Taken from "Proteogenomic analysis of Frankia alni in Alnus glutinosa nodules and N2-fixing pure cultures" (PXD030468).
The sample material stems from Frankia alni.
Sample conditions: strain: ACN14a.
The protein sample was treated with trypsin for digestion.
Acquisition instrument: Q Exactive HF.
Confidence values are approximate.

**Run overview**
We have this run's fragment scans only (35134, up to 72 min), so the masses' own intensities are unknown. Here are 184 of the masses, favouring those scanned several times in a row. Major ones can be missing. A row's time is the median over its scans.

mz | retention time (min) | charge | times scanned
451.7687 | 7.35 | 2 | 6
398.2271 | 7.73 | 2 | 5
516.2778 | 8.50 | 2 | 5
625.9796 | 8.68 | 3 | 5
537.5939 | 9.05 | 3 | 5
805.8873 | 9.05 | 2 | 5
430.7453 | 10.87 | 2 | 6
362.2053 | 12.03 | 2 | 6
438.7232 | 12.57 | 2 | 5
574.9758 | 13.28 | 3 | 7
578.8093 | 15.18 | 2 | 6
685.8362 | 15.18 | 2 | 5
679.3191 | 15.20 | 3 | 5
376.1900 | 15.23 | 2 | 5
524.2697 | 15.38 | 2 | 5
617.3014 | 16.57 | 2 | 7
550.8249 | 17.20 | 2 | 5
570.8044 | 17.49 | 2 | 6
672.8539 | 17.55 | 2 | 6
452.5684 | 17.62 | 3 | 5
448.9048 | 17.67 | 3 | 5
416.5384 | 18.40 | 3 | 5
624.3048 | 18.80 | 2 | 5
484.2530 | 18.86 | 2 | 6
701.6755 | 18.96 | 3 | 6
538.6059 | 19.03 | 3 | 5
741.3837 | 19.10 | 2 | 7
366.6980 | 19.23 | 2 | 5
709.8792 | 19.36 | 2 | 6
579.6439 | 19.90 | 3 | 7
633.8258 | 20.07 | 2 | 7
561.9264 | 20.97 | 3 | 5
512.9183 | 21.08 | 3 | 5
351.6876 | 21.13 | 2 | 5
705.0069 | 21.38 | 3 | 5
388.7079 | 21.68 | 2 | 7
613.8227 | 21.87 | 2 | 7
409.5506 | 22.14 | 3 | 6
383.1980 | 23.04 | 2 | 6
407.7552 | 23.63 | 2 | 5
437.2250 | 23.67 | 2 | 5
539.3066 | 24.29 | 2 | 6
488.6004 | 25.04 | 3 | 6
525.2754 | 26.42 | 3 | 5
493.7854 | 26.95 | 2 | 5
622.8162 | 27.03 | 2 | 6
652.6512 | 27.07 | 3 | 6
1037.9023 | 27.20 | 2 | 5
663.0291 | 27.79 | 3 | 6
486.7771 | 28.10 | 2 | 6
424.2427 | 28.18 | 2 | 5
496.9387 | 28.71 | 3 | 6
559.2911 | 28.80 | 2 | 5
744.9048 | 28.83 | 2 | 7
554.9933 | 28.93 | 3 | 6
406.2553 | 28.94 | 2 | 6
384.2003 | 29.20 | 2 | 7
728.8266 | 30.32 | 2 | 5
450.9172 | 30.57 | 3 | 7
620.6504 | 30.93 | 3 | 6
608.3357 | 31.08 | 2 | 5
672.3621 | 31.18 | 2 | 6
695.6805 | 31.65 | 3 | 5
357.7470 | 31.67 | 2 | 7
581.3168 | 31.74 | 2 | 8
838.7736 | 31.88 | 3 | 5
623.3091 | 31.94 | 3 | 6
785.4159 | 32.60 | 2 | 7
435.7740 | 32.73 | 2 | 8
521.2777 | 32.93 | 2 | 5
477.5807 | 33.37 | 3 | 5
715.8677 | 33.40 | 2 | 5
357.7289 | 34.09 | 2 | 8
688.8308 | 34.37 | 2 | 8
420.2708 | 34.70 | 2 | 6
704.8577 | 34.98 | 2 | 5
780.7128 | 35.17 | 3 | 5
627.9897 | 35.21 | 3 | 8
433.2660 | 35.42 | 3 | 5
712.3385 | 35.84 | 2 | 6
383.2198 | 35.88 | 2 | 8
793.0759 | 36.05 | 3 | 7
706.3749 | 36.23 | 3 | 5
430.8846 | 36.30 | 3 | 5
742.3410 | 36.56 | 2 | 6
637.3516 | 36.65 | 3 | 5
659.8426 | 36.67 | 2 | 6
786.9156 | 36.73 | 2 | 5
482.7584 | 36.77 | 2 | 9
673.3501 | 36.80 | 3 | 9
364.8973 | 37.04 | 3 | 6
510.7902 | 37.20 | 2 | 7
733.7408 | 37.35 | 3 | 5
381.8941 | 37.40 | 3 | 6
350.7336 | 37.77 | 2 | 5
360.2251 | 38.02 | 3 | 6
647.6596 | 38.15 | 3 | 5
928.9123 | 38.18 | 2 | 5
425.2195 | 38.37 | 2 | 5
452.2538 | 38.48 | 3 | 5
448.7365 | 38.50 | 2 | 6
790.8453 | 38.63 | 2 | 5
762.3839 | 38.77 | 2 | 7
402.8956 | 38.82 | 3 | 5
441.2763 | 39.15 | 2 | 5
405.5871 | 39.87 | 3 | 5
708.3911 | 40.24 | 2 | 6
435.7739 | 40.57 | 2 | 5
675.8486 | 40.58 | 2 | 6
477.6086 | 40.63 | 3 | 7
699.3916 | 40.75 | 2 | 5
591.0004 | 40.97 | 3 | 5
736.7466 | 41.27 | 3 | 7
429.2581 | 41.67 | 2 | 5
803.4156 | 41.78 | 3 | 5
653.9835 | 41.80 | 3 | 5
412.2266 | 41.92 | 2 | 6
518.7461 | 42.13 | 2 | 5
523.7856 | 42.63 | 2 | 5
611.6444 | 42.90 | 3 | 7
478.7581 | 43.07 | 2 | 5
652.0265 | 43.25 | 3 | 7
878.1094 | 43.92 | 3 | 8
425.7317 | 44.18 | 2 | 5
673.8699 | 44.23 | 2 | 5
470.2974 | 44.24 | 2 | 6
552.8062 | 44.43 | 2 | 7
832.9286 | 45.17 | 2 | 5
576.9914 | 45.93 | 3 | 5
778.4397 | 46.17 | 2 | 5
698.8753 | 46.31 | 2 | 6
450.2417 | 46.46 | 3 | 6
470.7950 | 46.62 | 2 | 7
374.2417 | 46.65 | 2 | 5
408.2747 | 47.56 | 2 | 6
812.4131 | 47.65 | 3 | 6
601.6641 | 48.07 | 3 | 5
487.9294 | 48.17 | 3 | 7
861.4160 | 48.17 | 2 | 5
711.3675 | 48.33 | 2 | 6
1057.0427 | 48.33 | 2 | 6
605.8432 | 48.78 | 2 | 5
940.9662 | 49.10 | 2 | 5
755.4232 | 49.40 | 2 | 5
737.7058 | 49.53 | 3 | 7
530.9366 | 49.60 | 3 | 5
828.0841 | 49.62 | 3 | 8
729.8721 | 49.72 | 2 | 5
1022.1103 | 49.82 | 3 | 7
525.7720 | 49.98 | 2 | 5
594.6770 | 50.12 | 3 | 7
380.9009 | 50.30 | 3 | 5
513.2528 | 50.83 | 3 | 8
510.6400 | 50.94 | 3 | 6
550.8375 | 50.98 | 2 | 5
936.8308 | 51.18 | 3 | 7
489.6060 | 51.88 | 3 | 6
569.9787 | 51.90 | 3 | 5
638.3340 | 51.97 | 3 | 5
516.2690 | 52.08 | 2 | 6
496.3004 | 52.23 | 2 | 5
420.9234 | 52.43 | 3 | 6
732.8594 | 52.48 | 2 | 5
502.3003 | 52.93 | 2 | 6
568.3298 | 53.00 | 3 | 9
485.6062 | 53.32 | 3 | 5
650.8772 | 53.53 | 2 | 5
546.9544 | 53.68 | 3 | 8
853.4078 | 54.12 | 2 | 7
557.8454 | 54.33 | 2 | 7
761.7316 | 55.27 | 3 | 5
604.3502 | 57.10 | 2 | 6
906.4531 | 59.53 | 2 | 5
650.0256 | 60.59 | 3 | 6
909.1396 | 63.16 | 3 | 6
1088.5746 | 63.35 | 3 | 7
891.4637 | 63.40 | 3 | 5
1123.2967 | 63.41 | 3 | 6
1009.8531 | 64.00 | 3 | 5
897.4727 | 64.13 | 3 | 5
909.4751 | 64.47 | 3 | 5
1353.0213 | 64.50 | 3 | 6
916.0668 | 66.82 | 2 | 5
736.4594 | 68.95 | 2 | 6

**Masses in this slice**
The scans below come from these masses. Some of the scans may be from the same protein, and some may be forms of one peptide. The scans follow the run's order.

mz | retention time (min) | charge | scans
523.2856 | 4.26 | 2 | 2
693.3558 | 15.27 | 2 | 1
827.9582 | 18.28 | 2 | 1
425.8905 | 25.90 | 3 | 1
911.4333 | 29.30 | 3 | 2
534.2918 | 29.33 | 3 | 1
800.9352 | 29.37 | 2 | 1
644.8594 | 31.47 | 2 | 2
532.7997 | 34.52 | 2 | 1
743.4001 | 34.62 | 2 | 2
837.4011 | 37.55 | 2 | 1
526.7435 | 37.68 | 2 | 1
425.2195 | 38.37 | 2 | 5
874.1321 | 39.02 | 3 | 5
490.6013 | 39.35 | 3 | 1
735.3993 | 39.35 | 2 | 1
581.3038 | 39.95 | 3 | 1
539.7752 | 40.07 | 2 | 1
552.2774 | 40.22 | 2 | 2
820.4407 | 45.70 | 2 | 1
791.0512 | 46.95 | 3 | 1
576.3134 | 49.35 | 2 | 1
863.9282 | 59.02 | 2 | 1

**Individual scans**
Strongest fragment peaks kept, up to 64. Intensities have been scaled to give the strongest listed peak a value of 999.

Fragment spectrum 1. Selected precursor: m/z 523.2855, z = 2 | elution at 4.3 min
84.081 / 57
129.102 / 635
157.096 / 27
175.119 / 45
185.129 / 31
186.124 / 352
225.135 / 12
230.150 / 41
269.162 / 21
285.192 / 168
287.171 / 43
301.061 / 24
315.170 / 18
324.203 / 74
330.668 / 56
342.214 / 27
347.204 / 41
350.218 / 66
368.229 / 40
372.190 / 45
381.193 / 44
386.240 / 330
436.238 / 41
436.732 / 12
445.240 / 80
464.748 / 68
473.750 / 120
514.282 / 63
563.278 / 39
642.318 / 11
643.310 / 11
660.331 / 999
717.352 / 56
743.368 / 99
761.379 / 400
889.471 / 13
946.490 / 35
First choice: VGKTPSETAR
Reliability: secure, 99%
Peak labels: y1 at 175.119, y3 at 347.204, y5 at 563.278, y6 at 660.331, y6^2 at 330.668, y7 at 761.379, y7^2 at 381.193, y8 at 889.471, y8^2 at 445.240, y9 at 946.490, y9^2 at 473.750, b2 at 157.096, b3 at 285.192, b4 at 386.240, y6-H2O at 642.318, y6-NH3 at 643.310, y7-H2O at 743.368, y7-H2O^2 at 372.190, y8-NH3^2 at 436.732, y9-H2O^2 at 464.748, b4-H2O at 368.229, a2 at 129.102, precursor-H2O^2 at 514.282, int(GK) at 186.124, int(KT) at 230.150, int(GKT-H2O) at 269.162, int(GKT) at 287.171, immonium K-NH3 at 84.081

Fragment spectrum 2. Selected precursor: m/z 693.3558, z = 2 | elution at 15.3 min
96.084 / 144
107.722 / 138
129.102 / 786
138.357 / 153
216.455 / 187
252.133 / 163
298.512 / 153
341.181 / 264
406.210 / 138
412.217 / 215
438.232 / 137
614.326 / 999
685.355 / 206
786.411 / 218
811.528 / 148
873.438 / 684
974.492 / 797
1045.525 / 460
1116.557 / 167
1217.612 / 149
First choice: APTAATSTAPPSSAR
Reliability: secure, 99%
Peak labels: y6 at 614.326, y7 at 685.355, y8 at 786.411, y9 at 873.438, y10 at 974.492, y11 at 1045.525, y12 at 1116.557, y13 at 1217.612, b4 at 341.181, b5 at 412.217, b3-H2O at 252.133

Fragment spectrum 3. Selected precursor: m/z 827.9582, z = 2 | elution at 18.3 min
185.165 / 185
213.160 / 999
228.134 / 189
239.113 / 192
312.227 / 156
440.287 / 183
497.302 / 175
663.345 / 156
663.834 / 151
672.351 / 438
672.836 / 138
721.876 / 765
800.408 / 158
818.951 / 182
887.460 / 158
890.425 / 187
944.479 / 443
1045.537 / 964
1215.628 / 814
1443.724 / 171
First choice: IVVQGITGSEGTKHTK
Reliability: probable, 90%
Peak labels: y8 at 887.460, y9 at 944.479, y10 at 1045.537, y12 at 1215.628, y13^2 at 672.351, y14^2 at 721.876, b2 at 213.160, b3 at 312.227, b4 at 440.287, b5 at 497.302, y13-H2O^2 at 663.345, y13-NH3^2 at 663.834, a2 at 185.165, precursor-H2O^2 at 818.951, int(VQ) at 228.134, int(HT) at 239.113

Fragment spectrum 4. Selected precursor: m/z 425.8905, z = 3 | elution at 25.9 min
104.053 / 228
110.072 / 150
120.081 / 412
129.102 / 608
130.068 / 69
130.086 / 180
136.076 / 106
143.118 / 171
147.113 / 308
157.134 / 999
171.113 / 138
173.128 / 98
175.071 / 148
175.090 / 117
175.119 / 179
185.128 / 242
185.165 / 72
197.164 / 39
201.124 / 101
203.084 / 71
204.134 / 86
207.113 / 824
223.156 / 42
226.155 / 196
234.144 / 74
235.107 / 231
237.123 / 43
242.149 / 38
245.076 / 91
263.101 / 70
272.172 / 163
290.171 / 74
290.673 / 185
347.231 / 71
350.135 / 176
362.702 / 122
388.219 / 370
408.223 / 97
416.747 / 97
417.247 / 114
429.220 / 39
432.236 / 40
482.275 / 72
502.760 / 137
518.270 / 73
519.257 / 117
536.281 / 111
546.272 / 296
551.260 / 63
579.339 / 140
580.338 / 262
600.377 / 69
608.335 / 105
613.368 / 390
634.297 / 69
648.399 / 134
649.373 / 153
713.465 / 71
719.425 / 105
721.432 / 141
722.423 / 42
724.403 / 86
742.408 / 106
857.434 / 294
First choice: ALSFDEPKPSGK
Reliability: secure, 99%
Peak labels: y1 at 147.113, y2 at 204.134, y4 at 388.219, y6 at 613.368, y7 at 742.408, y8 at 857.434, y8^2 at 429.220, y9^2 at 502.760, y10^2 at 546.272, b2 at 185.128, y1-H2O at 129.102, y1-NH3 at 130.086, y7-H2O at 724.403, y7-H2O^2 at 362.702, a2 at 157.134, int(SFD) at 350.135, immonium F at 120.081

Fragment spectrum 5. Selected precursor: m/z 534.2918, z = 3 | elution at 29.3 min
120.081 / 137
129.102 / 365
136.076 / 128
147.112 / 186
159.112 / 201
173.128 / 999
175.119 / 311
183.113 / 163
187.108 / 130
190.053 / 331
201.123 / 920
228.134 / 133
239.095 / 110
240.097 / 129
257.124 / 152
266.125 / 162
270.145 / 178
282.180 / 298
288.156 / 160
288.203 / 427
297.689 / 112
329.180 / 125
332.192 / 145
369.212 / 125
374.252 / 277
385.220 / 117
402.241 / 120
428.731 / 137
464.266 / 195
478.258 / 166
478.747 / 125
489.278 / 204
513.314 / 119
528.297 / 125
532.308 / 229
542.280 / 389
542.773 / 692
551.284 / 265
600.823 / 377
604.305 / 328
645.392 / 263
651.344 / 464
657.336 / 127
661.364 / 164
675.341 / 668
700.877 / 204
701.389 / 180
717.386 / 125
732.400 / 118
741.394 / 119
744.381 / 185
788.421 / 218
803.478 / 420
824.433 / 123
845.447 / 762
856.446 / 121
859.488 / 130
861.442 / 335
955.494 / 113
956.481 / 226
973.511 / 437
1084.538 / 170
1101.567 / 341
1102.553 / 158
First choice: LSVTVQQGIADDKAR
Reliability: secure, 99%
Peak labels: y1 at 175.119, y3 at 374.252, y4 at 489.278, y5 at 604.305, y6 at 675.341, y7 at 788.421, y8 at 845.447, y9 at 973.511, y10 at 1101.567, y10^2 at 551.284, y11^2 at 600.823, y12^2 at 651.344, y13^2 at 700.877, b2 at 201.123, y6-H2O at 657.336, y9-H2O at 955.494, y9-NH3 at 956.481, y9-H2O^2 at 478.258, y9-NH3^2 at 478.747, y10-NH3 at 1084.538, y10-H2O^2 at 542.280, y10-NH3^2 at 542.773, b2-H2O at 183.113, b3-H2O at 282.180, a2 at 173.128, precursor-H2O^3 at 528.297, int(SV-CO) at 159.112, int(SV) at 187.108, int(VQ) at 228.134, int(QQ) at 257.124, int(SVT-H2O) at 270.145, int(SVT) at 288.156, int(TVQ) at 329.180
Probably co-isolated: RVEKVEDVLTVGQK, charge 3, m/z 533.97; its peaks: y1 at 147.112, y3 at 332.192, b3 at 385.220, b4 at 513.314, y5 at 532.308, y6 at 645.392, b7 at 856.446, y8 at 859.488

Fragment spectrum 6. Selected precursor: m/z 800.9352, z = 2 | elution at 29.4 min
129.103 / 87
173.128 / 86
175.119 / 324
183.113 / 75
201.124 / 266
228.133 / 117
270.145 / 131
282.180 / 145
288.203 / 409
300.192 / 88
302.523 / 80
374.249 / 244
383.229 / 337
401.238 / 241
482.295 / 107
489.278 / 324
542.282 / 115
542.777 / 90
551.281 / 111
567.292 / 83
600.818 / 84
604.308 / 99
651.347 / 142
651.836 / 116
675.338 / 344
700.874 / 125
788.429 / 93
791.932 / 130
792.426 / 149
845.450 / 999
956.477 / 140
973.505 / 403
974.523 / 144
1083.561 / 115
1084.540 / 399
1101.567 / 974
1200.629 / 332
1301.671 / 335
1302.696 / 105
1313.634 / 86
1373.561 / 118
Same neutral mass as scan 5, in a different charge state and at about the same time. Recurring here: scan 5's y7, y8, y9, y10, y10^2, y11^2, y12^2 and y13^2.
First choice: LSVTVQQGIADDKAR
Reliability: secure, 99%
Peak labels: y1 at 175.119, y3 at 374.249, y4 at 489.278, y5 at 604.308, y6 at 675.338, y7 at 788.429, y8 at 845.450, y9 at 973.505, y10 at 1101.567, y10^2 at 551.281, y11 at 1200.629, y11^2 at 600.818, y12 at 1301.671, y12^2 at 651.347, y13^2 at 700.874, b2 at 201.124, b3 at 300.192, b4 at 401.238, y9-NH3 at 956.477, y10-H2O at 1083.561, y10-NH3 at 1084.540, y10-H2O^2 at 542.282, y10-NH3^2 at 542.777, b2-H2O at 183.113, b3-H2O at 282.180, b4-H2O at 383.229, b5-H2O at 482.295, a2 at 173.128, precursor-H2O^2 at 791.932, precursor-NH3^2 at 792.426, int(VQ) at 228.133

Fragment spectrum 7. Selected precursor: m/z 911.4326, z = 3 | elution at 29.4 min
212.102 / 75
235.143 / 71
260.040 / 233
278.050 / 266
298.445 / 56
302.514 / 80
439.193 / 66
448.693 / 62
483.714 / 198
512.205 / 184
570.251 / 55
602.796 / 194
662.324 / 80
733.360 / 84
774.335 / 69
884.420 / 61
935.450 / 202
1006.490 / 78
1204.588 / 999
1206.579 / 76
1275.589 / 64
First choice: YVPNGDQPGGTAAAASAPTATTANGSATGR
Reliability: uncertain, 60%
Peak labels: y7 at 662.324, y8 at 733.360, y10 at 935.450, y11 at 1006.490, y13 at 1204.588, y13^2 at 602.796, b7 at 774.335, a2 at 235.143, int(PN) at 212.102, int(PNGDQ) at 512.205

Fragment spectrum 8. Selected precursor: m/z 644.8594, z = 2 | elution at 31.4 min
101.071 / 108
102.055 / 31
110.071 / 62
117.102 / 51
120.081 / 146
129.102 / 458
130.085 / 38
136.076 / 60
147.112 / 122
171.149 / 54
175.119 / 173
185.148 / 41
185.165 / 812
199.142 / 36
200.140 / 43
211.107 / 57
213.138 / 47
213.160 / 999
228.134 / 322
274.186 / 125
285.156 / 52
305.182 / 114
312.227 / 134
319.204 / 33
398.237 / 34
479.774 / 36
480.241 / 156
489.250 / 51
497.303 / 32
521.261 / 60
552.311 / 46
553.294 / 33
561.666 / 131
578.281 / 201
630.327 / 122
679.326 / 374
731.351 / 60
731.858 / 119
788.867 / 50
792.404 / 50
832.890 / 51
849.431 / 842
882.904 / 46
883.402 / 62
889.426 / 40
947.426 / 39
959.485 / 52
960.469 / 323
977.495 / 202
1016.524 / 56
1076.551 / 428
Against scan 3, the neutral mass is about 366.20 Da lighter. Shared peaks include that scan's b2, b3 and b5. Moved by the same mass, divided by the ion's charge: scan 3's y8 to 521.261 (y5 here), y9 to 578.281 (y6 here), y10 to 679.326 (y7 here), y12 to 849.431 (y9 here), y13^2 to 489.250 (y10^2 here).
First choice: IVVQGITGSEGTK
Reliability: secure, 99%
Peak labels: y1 at 147.112, y3 at 305.182, y5 at 521.261, y6 at 578.281, y7 at 679.326, y8 at 792.404, y9 at 849.431, y10 at 977.495, y10^2 at 489.250, y11 at 1076.551, b2 at 213.160, b3 at 312.227, b5 at 497.303, y1-H2O at 129.102, y1-NH3 at 130.085, y10-H2O at 959.485, y10-NH3 at 960.469, y10-H2O^2 at 480.241, a2 at 185.165, int(VV-CO) at 171.149, int(VV) at 199.142, int(VQ-CO) at 200.140, int(VQ) at 228.134, int(VQG) at 285.156, int(VQGI) at 398.237, immonium Q at 101.071, immonium E at 102.055

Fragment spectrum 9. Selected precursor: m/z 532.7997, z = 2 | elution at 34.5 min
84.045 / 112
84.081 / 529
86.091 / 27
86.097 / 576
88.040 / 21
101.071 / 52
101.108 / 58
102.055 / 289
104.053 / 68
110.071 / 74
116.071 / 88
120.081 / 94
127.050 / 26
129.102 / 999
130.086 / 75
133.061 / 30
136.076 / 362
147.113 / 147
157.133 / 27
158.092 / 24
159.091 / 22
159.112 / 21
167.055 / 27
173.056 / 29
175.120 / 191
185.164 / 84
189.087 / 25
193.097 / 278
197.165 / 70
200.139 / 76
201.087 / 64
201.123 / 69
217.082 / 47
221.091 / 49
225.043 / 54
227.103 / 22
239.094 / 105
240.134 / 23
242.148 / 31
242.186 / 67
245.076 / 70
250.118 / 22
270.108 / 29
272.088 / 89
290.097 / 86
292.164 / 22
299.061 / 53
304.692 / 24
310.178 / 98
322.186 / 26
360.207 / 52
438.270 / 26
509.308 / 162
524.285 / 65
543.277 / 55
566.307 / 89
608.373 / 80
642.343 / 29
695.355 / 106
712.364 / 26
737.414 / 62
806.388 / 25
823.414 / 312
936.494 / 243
First choice: KLQELMFR
Reliability: secure, 99%
Peak labels: y1 at 175.120, y2 at 322.186, y4 at 566.307, y5 at 695.355, y6 at 823.414, y7 at 936.494, b2 at 242.186, y1-NH3 at 158.092, y6-NH3 at 806.388, a1 at 101.108, precursor-NH3^2 at 524.285, immonium E-H2O at 84.045, immonium K-NH3 at 84.081, immonium L/I at 86.097, immonium Q at 101.071, immonium E at 102.055, immonium M at 104.053, immonium F at 120.081

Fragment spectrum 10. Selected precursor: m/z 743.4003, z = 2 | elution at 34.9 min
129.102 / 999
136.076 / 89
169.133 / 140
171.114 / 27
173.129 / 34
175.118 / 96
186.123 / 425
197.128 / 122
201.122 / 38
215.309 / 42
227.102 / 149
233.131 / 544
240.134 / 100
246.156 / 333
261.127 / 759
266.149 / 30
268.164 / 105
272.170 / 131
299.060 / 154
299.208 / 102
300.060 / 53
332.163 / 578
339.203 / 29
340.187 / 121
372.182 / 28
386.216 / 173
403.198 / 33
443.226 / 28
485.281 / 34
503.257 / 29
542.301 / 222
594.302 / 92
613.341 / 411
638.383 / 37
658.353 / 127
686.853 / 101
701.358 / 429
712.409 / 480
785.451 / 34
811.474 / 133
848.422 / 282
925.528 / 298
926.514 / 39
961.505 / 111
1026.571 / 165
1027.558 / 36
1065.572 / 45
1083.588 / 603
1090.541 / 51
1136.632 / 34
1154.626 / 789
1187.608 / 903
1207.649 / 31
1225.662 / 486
First choice: M[Oxidation]LAAGTNVVAGVNPR
Reliability: probable, 90%
Peak labels: y1 at 175.118, y2 at 272.170, y3 at 386.216, y4 at 485.281, y5 at 542.301, y6 at 613.341, y7 at 712.409, y8 at 811.474, y9 at 925.528, y10 at 1026.571, y11 at 1083.588, y12 at 1154.626, y13 at 1225.662, b2 at 261.127, b3 at 332.163, b4 at 403.198, y11-H2O at 1065.572, y12-H2O at 1136.632, y13-H2O at 1207.649, b2-CH4SO at 197.128, b3-CH4SO at 268.164, b4-CH4SO at 339.203, a2 at 233.131, int(VA) at 171.114

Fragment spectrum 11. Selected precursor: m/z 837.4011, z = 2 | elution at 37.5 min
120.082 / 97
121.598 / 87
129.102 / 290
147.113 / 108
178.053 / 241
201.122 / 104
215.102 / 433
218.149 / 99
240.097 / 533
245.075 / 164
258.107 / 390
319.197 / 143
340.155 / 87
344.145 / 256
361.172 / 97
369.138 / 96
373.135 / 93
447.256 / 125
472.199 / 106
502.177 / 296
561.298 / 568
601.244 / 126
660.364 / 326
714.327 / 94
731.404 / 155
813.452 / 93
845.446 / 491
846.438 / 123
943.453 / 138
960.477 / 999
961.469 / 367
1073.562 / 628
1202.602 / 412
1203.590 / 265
First choice: VDEQEIDNAVNQTAK
Reliability: secure, 99%
Peak labels: y1 at 147.113, y2 at 218.149, y3 at 319.197, y4 at 447.256, y5 at 561.298, y6 at 660.364, y7 at 731.404, y8 at 845.446, y9 at 960.477, y10 at 1073.562, y11 at 1202.602, b2 at 215.102, b3 at 344.145, b4 at 472.199, b5 at 601.244, b6 at 714.327, y1-H2O at 129.102, y2-NH3 at 201.122, y9-NH3 at 943.453, int(EQ-H2O) at 240.097, int(DE) at 245.075, int(EQ) at 258.107, int(DEQ) at 373.135, int(DEQE) at 502.177

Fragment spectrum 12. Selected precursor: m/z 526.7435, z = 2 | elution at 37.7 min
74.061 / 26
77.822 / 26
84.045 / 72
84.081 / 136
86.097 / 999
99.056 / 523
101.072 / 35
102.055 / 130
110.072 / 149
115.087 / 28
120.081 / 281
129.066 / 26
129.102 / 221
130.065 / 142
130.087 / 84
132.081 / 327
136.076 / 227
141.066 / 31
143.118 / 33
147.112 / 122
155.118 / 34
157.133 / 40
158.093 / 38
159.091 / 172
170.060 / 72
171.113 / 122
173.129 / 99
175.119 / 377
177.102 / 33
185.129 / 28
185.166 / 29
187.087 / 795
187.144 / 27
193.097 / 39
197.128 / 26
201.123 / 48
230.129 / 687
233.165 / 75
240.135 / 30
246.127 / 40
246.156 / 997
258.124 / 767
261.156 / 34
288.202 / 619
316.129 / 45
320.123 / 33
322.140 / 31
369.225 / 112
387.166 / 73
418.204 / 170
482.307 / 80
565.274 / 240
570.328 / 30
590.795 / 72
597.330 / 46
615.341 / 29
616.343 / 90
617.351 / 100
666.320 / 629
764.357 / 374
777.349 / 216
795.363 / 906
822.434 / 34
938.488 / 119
First choice: AWETFGDAR
Reliability: secure, 99%
Peak labels: y1 at 175.119, y2 at 246.156, y4 at 418.204, y5 at 565.274, y6 at 666.320, y7 at 795.363, b2 at 258.124, b3 at 387.166, y1-NH3 at 158.093, y7-H2O at 777.349, a2 at 230.129, int(WE) at 316.129, int(FGD) at 320.123, immonium T at 74.061, immonium E-H2O at 84.045, immonium E at 102.055, immonium F at 120.081, immonium W at 159.091

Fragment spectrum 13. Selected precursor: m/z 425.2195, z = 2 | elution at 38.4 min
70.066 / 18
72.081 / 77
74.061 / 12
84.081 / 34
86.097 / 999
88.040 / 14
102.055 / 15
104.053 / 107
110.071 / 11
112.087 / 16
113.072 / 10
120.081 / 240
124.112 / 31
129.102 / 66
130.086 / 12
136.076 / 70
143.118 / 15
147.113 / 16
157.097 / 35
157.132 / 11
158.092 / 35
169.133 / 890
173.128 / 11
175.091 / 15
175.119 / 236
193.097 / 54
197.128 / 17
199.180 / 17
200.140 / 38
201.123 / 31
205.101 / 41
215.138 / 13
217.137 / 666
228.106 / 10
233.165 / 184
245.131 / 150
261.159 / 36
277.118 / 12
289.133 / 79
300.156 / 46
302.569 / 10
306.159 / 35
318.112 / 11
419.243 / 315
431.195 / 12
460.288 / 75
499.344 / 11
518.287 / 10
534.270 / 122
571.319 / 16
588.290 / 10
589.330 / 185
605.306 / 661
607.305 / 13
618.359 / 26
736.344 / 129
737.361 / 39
First choice: LMADIMR
Reliability: secure, 99%
Peak labels: y1 at 175.119, y2 at 306.159, y3 at 419.243, y4 at 534.270, y5 at 605.306, y6 at 736.344, b2 at 245.131, b4 at 431.195, y1-NH3 at 158.092, y2-NH3 at 289.133, a2 at 217.137, int(ADI) at 300.156, int(MAD) at 318.112, immonium L/I at 86.097, immonium D at 88.040, immonium M at 104.053, immonium R-NH3 at 112.087

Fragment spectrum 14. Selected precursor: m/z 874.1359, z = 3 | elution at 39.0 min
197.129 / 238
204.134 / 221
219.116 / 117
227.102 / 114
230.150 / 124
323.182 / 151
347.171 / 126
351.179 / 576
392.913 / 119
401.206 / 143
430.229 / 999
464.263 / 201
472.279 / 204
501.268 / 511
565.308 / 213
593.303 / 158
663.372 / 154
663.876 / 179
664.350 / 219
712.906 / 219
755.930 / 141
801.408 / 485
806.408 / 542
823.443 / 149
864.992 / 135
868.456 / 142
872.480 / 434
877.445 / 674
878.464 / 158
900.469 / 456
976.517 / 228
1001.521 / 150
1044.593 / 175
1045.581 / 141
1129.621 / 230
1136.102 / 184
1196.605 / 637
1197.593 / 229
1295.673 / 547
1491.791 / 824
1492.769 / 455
First choice: AAAHIEAHVTKPVVGYVAGFTAPEGK
Reliability: secure, 99%
Peak labels: y2 at 204.134, y4 at 430.229, y5 at 501.268, y8 at 806.408, y9 at 877.445, y10 at 976.517, y12 at 1196.605, y13 at 1295.673, y15 at 1491.791, b4 at 351.179, b5 at 464.263, b6 at 593.303, b7 at 664.350, b8 at 801.408, b8^2 at 401.206, b9 at 900.469, b10 at 1001.521, b11 at 1129.621, b11^2 at 565.308, b13^2 at 663.372, b14^2 at 712.906, b17^2 at 872.480, b23-NH3^2 at 1136.102, a4 at 323.182, precursor-NH3^3 at 868.456, int(PV) at 197.129, int(PE) at 227.102, int(TK) at 230.150, b13^2 M+1 at 663.876

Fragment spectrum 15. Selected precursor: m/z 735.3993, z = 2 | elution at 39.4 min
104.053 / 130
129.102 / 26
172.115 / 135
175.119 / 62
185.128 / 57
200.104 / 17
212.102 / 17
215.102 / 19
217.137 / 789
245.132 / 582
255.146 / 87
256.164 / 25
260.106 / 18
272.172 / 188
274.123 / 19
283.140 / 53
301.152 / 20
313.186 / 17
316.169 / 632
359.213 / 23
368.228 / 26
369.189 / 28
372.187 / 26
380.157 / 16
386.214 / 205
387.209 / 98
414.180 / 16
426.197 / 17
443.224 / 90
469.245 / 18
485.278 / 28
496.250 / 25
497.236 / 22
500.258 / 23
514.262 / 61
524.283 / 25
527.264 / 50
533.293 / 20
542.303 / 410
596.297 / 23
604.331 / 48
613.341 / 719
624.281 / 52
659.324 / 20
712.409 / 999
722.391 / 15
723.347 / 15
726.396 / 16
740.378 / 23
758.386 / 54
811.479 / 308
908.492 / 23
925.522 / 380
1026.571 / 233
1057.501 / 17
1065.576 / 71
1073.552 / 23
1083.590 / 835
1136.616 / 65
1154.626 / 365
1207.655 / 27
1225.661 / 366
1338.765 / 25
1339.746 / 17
Relative to scan 10, the neutral mass is about 16.00 Da lighter. The peaks in common include that scan's y6, y7, y8, y9, y10, y11, y12 and y13. Shifted by that mass: scan 10's b2 to 245.132, b3 to 316.169.
First choice: MLAAGTNVVAGVNPR
Reliability: secure, 99%
Peak labels: y1 at 175.119, y2 at 272.172, y3 at 386.214, y4 at 485.278, y5 at 542.303, y6 at 613.341, y7 at 712.409, y8 at 811.479, y9 at 925.522, y10 at 1026.571, y11 at 1083.590, y12 at 1154.626, y13 at 1225.661, b2 at 245.132, b3 at 316.169, b4 at 387.209, b7 at 659.324, b8 at 758.386, y2-NH3 at 255.146, y9-NH3 at 908.492, y11-H2O at 1065.576, y11-H2O^2 at 533.293, y12-H2O at 1136.616, y13-H2O at 1207.655, y13-H2O^2 at 604.331, b6-H2O at 527.264, b8-H2O at 740.378, a2 at 217.137, a4 at 359.213, precursor-H2O^2 at 726.396, int(LA) at 185.128, int(AAG) at 200.104, int(NP) at 212.102, int(LAA) at 256.164, int(AAGT) at 301.152, int(NVV) at 313.186, int(GTNV) at 372.187, immonium M at 104.053

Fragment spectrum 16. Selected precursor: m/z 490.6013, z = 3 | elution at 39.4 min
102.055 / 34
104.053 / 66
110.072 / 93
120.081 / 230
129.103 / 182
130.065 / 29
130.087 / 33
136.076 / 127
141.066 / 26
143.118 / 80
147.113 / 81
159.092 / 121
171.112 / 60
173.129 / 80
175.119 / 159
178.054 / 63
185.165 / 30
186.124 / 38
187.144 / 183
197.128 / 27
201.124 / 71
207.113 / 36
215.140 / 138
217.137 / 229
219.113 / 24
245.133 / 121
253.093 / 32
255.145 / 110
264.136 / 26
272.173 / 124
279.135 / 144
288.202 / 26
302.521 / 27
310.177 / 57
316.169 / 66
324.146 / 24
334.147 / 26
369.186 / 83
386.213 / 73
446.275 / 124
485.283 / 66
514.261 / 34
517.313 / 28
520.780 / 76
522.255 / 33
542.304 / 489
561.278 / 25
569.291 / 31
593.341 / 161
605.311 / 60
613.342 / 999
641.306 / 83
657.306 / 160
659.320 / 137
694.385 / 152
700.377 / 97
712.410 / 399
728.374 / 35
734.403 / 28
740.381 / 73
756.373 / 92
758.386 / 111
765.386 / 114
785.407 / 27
The same neutral mass as scan 15, in a different charge state and at about the same time. Shared peaks include scan 15's b8, y1, y2, y3, y4, y5, y6 and y7.
First choice: MLAAGTNVVAGVNPR
Reliability: secure, 99%
Peak labels: y1 at 175.119, y2 at 272.173, y3 at 386.213, y4 at 485.283, y5 at 542.304, y6 at 613.342, y7 at 712.410, b2 at 245.133, b3 at 316.169, b7 at 659.320, b8 at 758.386, y2-NH3 at 255.145, y3-NH3 at 369.186, b7-H2O at 641.306, b8-H2O at 740.381, a2 at 217.137, int(VA-CO) at 143.118, int(VA) at 171.112, immonium M at 104.053

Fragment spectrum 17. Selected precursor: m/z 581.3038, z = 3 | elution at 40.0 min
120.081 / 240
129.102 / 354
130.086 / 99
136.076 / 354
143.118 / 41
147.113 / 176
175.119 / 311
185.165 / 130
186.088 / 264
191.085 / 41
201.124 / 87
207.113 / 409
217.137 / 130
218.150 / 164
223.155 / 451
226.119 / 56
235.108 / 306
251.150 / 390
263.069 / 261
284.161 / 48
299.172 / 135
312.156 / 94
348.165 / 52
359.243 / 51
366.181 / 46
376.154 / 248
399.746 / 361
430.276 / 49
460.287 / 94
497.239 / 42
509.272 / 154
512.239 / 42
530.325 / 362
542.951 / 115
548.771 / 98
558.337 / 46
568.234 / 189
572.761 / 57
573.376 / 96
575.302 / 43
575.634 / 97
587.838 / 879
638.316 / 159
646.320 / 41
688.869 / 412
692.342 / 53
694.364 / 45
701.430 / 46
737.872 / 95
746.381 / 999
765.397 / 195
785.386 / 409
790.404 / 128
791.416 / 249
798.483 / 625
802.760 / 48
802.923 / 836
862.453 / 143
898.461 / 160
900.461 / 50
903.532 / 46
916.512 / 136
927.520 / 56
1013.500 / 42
First choice: HLDSDDRVFVQALAR
Reliability: secure, 99%
Peak labels: y1 at 175.119, y3 at 359.243, y4 at 430.276, y5 at 558.337, y8 at 903.532, y9^2 at 530.325, y10^2 at 587.838, y12^2 at 688.869, y13^2 at 746.381, y14^2 at 802.923, b2 at 251.150, b3 at 366.181, b5 at 568.234, b12^2 at 692.342, y13-NH3^2 at 737.872, b3-H2O at 348.165, a2 at 223.155, precursor-H2O^3 at 575.302, precursor-NH3^3 at 575.634, int(VQA) at 299.172, immonium F at 120.081

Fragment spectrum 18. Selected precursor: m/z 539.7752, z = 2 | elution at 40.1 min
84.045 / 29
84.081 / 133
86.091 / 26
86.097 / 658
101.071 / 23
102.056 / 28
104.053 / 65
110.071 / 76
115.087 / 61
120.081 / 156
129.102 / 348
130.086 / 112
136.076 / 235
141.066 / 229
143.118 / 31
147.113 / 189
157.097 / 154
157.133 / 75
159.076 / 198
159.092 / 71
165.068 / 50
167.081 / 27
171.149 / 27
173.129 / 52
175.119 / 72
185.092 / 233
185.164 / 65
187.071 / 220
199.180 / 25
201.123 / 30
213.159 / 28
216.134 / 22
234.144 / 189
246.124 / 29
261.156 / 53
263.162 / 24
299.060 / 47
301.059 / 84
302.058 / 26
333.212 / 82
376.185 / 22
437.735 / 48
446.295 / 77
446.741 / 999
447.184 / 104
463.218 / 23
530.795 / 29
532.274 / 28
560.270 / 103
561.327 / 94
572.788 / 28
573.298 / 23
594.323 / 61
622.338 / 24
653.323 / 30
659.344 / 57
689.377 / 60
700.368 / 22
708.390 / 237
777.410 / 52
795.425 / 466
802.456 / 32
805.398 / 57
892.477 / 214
First choice: ADPSFDIVSK
Reliability: secure, 99%
Peak labels: y1 at 147.113, y2 at 234.144, y3 at 333.212, y4 at 446.295, y5 at 561.327, y6 at 708.390, y7 at 795.425, y8 at 892.477, y8^2 at 446.741, b2 at 187.071, y1-H2O at 129.102, y1-NH3 at 130.086, y2-H2O at 216.134, y7-H2O at 777.410, y8-H2O^2 at 437.735, a2 at 159.076, int(PS-CO) at 157.097, int(PS-H2O) at 167.081, int(PS) at 185.092, int(IV-CO) at 185.164, int(IV) at 213.159, int(FDI) at 376.185, int(DPSF) at 447.184, int(SFDI) at 463.218, int(PSFDI) at 560.270, immonium K-NH3 at 84.081, immonium L/I at 86.097, immonium F at 120.081

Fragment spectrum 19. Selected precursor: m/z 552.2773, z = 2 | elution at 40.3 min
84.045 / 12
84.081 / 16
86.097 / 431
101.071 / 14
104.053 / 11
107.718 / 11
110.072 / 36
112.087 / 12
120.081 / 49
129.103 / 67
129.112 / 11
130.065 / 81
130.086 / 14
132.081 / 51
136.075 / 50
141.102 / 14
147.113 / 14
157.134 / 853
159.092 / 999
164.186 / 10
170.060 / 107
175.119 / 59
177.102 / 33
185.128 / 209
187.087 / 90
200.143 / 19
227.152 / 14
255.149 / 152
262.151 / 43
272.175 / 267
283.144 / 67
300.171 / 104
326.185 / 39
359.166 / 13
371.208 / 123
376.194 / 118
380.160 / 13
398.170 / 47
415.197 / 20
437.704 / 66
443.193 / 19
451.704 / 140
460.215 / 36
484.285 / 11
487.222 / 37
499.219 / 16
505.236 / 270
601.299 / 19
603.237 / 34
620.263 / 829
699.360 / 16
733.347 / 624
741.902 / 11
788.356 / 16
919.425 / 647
First choice: AIWLDENSR
Reliability: secure, 99%
Peak labels: y1 at 175.119, y2 at 262.151, y3 at 376.194, y4 at 505.236, y5 at 620.263, y6 at 733.347, y7 at 919.425, y7^2 at 460.215, b2 at 185.128, b3 at 371.208, y3-NH3 at 359.166, y4-H2O at 487.222, y5-NH3 at 603.237, y7-NH3^2 at 451.704, a2 at 157.134, int(IW-CO) at 272.175, int(IW) at 300.171, int(WLD) at 415.197, immonium E-H2O at 84.045, immonium L/I at 86.097, immonium R-NH3 at 112.087, immonium R at 129.112, immonium W at 159.092

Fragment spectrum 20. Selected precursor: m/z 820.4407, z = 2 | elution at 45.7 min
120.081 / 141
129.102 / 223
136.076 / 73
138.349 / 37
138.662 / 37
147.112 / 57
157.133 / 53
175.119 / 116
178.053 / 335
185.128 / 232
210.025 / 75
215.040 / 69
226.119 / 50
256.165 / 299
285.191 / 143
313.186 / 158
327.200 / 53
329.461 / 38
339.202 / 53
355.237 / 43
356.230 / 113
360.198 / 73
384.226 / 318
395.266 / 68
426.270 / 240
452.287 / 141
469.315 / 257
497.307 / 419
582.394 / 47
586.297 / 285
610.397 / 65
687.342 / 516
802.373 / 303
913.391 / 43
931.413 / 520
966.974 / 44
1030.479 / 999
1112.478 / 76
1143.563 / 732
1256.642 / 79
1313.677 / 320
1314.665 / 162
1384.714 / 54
First choice: LAAAGLIVEDTPEGQR
Reliability: probable, 90%
Peak labels: y1 at 175.119, y3 at 360.198, y5 at 586.297, y6 at 687.342, y7 at 802.373, y8 at 931.413, y9 at 1030.479, y10 at 1143.563, y11 at 1256.642, y12 at 1313.677, y13 at 1384.714, b2 at 185.128, b3 at 256.165, b4 at 327.200, b5 at 384.226, b6 at 497.307, b7 at 610.397, y8-H2O at 913.391, a2 at 157.133, a5 at 356.230, a6 at 469.315, a7 at 582.394, int(AAGL) at 313.186

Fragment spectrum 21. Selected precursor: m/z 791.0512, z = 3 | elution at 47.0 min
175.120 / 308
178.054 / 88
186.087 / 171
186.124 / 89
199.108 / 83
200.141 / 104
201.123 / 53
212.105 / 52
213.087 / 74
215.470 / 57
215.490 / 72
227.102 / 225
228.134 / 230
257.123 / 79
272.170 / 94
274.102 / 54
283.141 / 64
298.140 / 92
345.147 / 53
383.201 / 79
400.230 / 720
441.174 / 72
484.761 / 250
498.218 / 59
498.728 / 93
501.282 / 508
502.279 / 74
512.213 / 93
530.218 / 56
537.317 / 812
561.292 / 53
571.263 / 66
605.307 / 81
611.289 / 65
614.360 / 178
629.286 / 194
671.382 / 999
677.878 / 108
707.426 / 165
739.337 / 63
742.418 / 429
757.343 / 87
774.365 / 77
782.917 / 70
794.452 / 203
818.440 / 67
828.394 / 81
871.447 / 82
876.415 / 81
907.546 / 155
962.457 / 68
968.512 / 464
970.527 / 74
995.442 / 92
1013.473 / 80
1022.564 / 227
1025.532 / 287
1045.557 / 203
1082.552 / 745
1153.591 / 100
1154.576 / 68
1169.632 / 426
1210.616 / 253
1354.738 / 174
First choice: GGAASDAVGAAAGGFGAGGPEAGLTPQR at M+1
Reliability: secure, 99%
Peak labels: y1 at 175.120, y3 at 400.230, y4 at 501.282, y5 at 614.360, y6 at 671.382, y7 at 742.418, y8 at 871.447, y9 at 968.512, y9^2 at 484.761, y10 at 1025.532, y11 at 1082.552, y12 at 1153.591, y13 at 1210.616, b3 at 186.087, b4 at 257.123, b7 at 530.218, b8 at 629.286, b10 at 757.343, b14 at 1013.473, y3-NH3 at 383.201, b6-H2O at 441.174, b7-H2O at 512.213, b10-H2O at 739.337, b14-H2O at 995.442, int(TP) at 199.108, int(PE) at 227.102, int(AVG) at 228.134, int(ASD) at 274.102, int(AGGP) at 283.141, int(PEA) at 298.140

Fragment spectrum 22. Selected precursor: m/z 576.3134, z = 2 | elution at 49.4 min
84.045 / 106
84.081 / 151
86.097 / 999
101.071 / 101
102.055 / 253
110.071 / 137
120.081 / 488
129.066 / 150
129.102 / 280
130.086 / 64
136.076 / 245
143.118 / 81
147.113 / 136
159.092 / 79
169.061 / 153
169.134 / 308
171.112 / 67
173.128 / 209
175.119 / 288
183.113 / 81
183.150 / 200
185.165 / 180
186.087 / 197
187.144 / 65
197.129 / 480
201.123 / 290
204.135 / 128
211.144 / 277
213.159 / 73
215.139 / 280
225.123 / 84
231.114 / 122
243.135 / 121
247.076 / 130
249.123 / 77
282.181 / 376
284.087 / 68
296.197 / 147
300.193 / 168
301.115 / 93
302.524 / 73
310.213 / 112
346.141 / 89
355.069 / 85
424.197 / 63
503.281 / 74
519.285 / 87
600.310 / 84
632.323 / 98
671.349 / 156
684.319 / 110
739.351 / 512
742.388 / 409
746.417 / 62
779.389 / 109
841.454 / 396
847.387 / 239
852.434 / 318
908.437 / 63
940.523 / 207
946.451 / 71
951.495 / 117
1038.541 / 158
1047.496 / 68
First choice: ISVLYGASWR
Reliability: secure, 99%
Peak labels: y1 at 175.119, y6 at 739.351, y7 at 852.434, y8 at 951.495, y9 at 1038.541, b2 at 201.123, b3 at 300.193, b2-H2O at 183.113, b3-H2O at 282.181, a2 at 173.128, immonium L/I at 86.097, immonium Y at 136.076, immonium W at 159.092

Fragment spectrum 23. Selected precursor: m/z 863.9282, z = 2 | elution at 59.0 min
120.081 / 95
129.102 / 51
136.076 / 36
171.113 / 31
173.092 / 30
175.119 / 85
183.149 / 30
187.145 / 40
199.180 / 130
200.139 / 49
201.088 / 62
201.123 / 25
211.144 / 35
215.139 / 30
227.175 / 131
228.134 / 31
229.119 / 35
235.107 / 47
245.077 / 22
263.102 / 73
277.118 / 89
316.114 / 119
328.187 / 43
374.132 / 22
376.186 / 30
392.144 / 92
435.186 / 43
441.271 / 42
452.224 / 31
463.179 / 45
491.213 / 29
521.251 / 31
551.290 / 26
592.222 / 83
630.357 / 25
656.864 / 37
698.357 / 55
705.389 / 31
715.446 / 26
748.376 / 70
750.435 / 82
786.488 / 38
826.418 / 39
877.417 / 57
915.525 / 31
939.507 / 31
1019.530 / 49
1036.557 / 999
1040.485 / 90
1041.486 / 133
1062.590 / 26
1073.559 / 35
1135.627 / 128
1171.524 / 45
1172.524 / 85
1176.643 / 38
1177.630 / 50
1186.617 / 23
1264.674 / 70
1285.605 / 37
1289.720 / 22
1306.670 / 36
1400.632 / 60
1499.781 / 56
First choice: AEDFEVPLQFVNYR
Reliability: secure, 99%
Peak labels: y1 at 175.119, y3 at 452.224, y4 at 551.290, y5 at 698.357, y6 at 826.418, y7 at 939.507, y8 at 1036.557, y9 at 1135.627, y10 at 1264.674, b2 at 201.088, b3 at 316.114, b4 at 463.179, b5 at 592.222, y8-NH3 at 1019.530, a2 at 173.092, a4 at 435.186, int(PL-CO) at 183.149, int(EV-CO) at 201.123, int(PL) at 211.144, int(EV) at 229.119, int(DF-CO) at 235.107, int(ED) at 245.077, int(DF) at 263.102, int(FE) at 277.118, int(EDF-H2O) at 374.132, int(FEV) at 376.186, int(EDF) at 392.144, int(DFEV) at 491.213, immonium F at 120.081, immonium Y at 136.076

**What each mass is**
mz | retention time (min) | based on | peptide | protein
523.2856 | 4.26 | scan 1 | VGKTPSETAR | sucD
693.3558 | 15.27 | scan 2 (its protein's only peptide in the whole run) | APTAATSTAPPSSAR | Integral membrane protein (Q0RTC6) (rests on one peptide)
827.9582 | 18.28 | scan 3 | IVVQGITGSEGTKHTK | sucD
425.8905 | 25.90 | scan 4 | ALSFDEPKPSGK | FRAAL1054
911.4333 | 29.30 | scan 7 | YVPNGDQPGGTAAAASAPTATTANGSATGR (uncertain) | Uncharacterized protein (Q0RRJ2), if the peptide is right
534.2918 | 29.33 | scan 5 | LSVTVQQGIADDKAR | FRAAL1054
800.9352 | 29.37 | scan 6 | LSVTVQQGIADDKAR | FRAAL1054
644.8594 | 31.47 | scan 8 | IVVQGITGSEGTK | sucD
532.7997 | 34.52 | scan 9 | KLQELMFR | Uncharacterized protein (Q0RRJ2)
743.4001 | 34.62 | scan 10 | M[Oxidation]LAAGTNVVAGVNPR | sucD
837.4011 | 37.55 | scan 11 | VDEQEIDNAVNQTAK | FRAAL1054
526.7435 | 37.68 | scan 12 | AWETFGDAR | Uncharacterized protein (Q0RRJ2)
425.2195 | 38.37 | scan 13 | LMADIMR | sucD
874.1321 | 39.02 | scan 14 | AAAHIEAHVTKPVVGYVAGFTAPEGK | sucD
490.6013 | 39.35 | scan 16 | MLAAGTNVVAGVNPR | sucD
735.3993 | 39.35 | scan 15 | MLAAGTNVVAGVNPR | sucD
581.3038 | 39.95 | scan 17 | HLDSDDRVFVQALAR | Uncharacterized protein (Q0RRJ2)
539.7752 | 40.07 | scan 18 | ADPSFDIVSK | FRAAL1054
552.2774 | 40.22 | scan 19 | AIWLDENSR | sucD
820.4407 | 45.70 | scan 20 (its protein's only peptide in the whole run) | LAAAGLIVEDTPEGQR | cysS1 (rests on one peptide)
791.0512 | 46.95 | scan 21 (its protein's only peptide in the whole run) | GGAASDAVGAAAGGFGAGGPEAGLTPQR at M+1 | cysS1 (rests on one peptide)
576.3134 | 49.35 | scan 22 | ISVLYGASWR | Uncharacterized protein (Q0RRJ2)
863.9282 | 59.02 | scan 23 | AEDFEVPLQFVNYR | FRAAL1054

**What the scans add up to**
- Scans 1, 3, 8, 10, 13, 14, 15, 16 and 19: 7 peptides of Succinate--CoA ligase [ADP-forming] subunit alpha (sucD, Q0RRJ9). These scans cover residues 2-26, 28-42, 217-242 and 272-288 of its 290 residues.
- Scans 4, 5, 6, 11, 18 and 23: 5 peptides of Nucleotide-binding protein FRAAL1054 (FRAAL1054, Q0RRU6). These scans cover residues 2-26, 78-89, 93-107 and 149-162 of its 162 residues.
- Scans 9, 12, 17 and 22: 4 peptides of Uncharacterized protein (FRAAL1164, Q0RRJ2). These scans cover residues 18-49 and 55-64 of its 115 residues. Scan 7 may belong here too.
- Scans 20 and 21: 2 peptides of Cysteine--tRNA ligase (cysS1, Q0RBP0). These scans cover residues 308-335 and 439-454 of its 458 residues.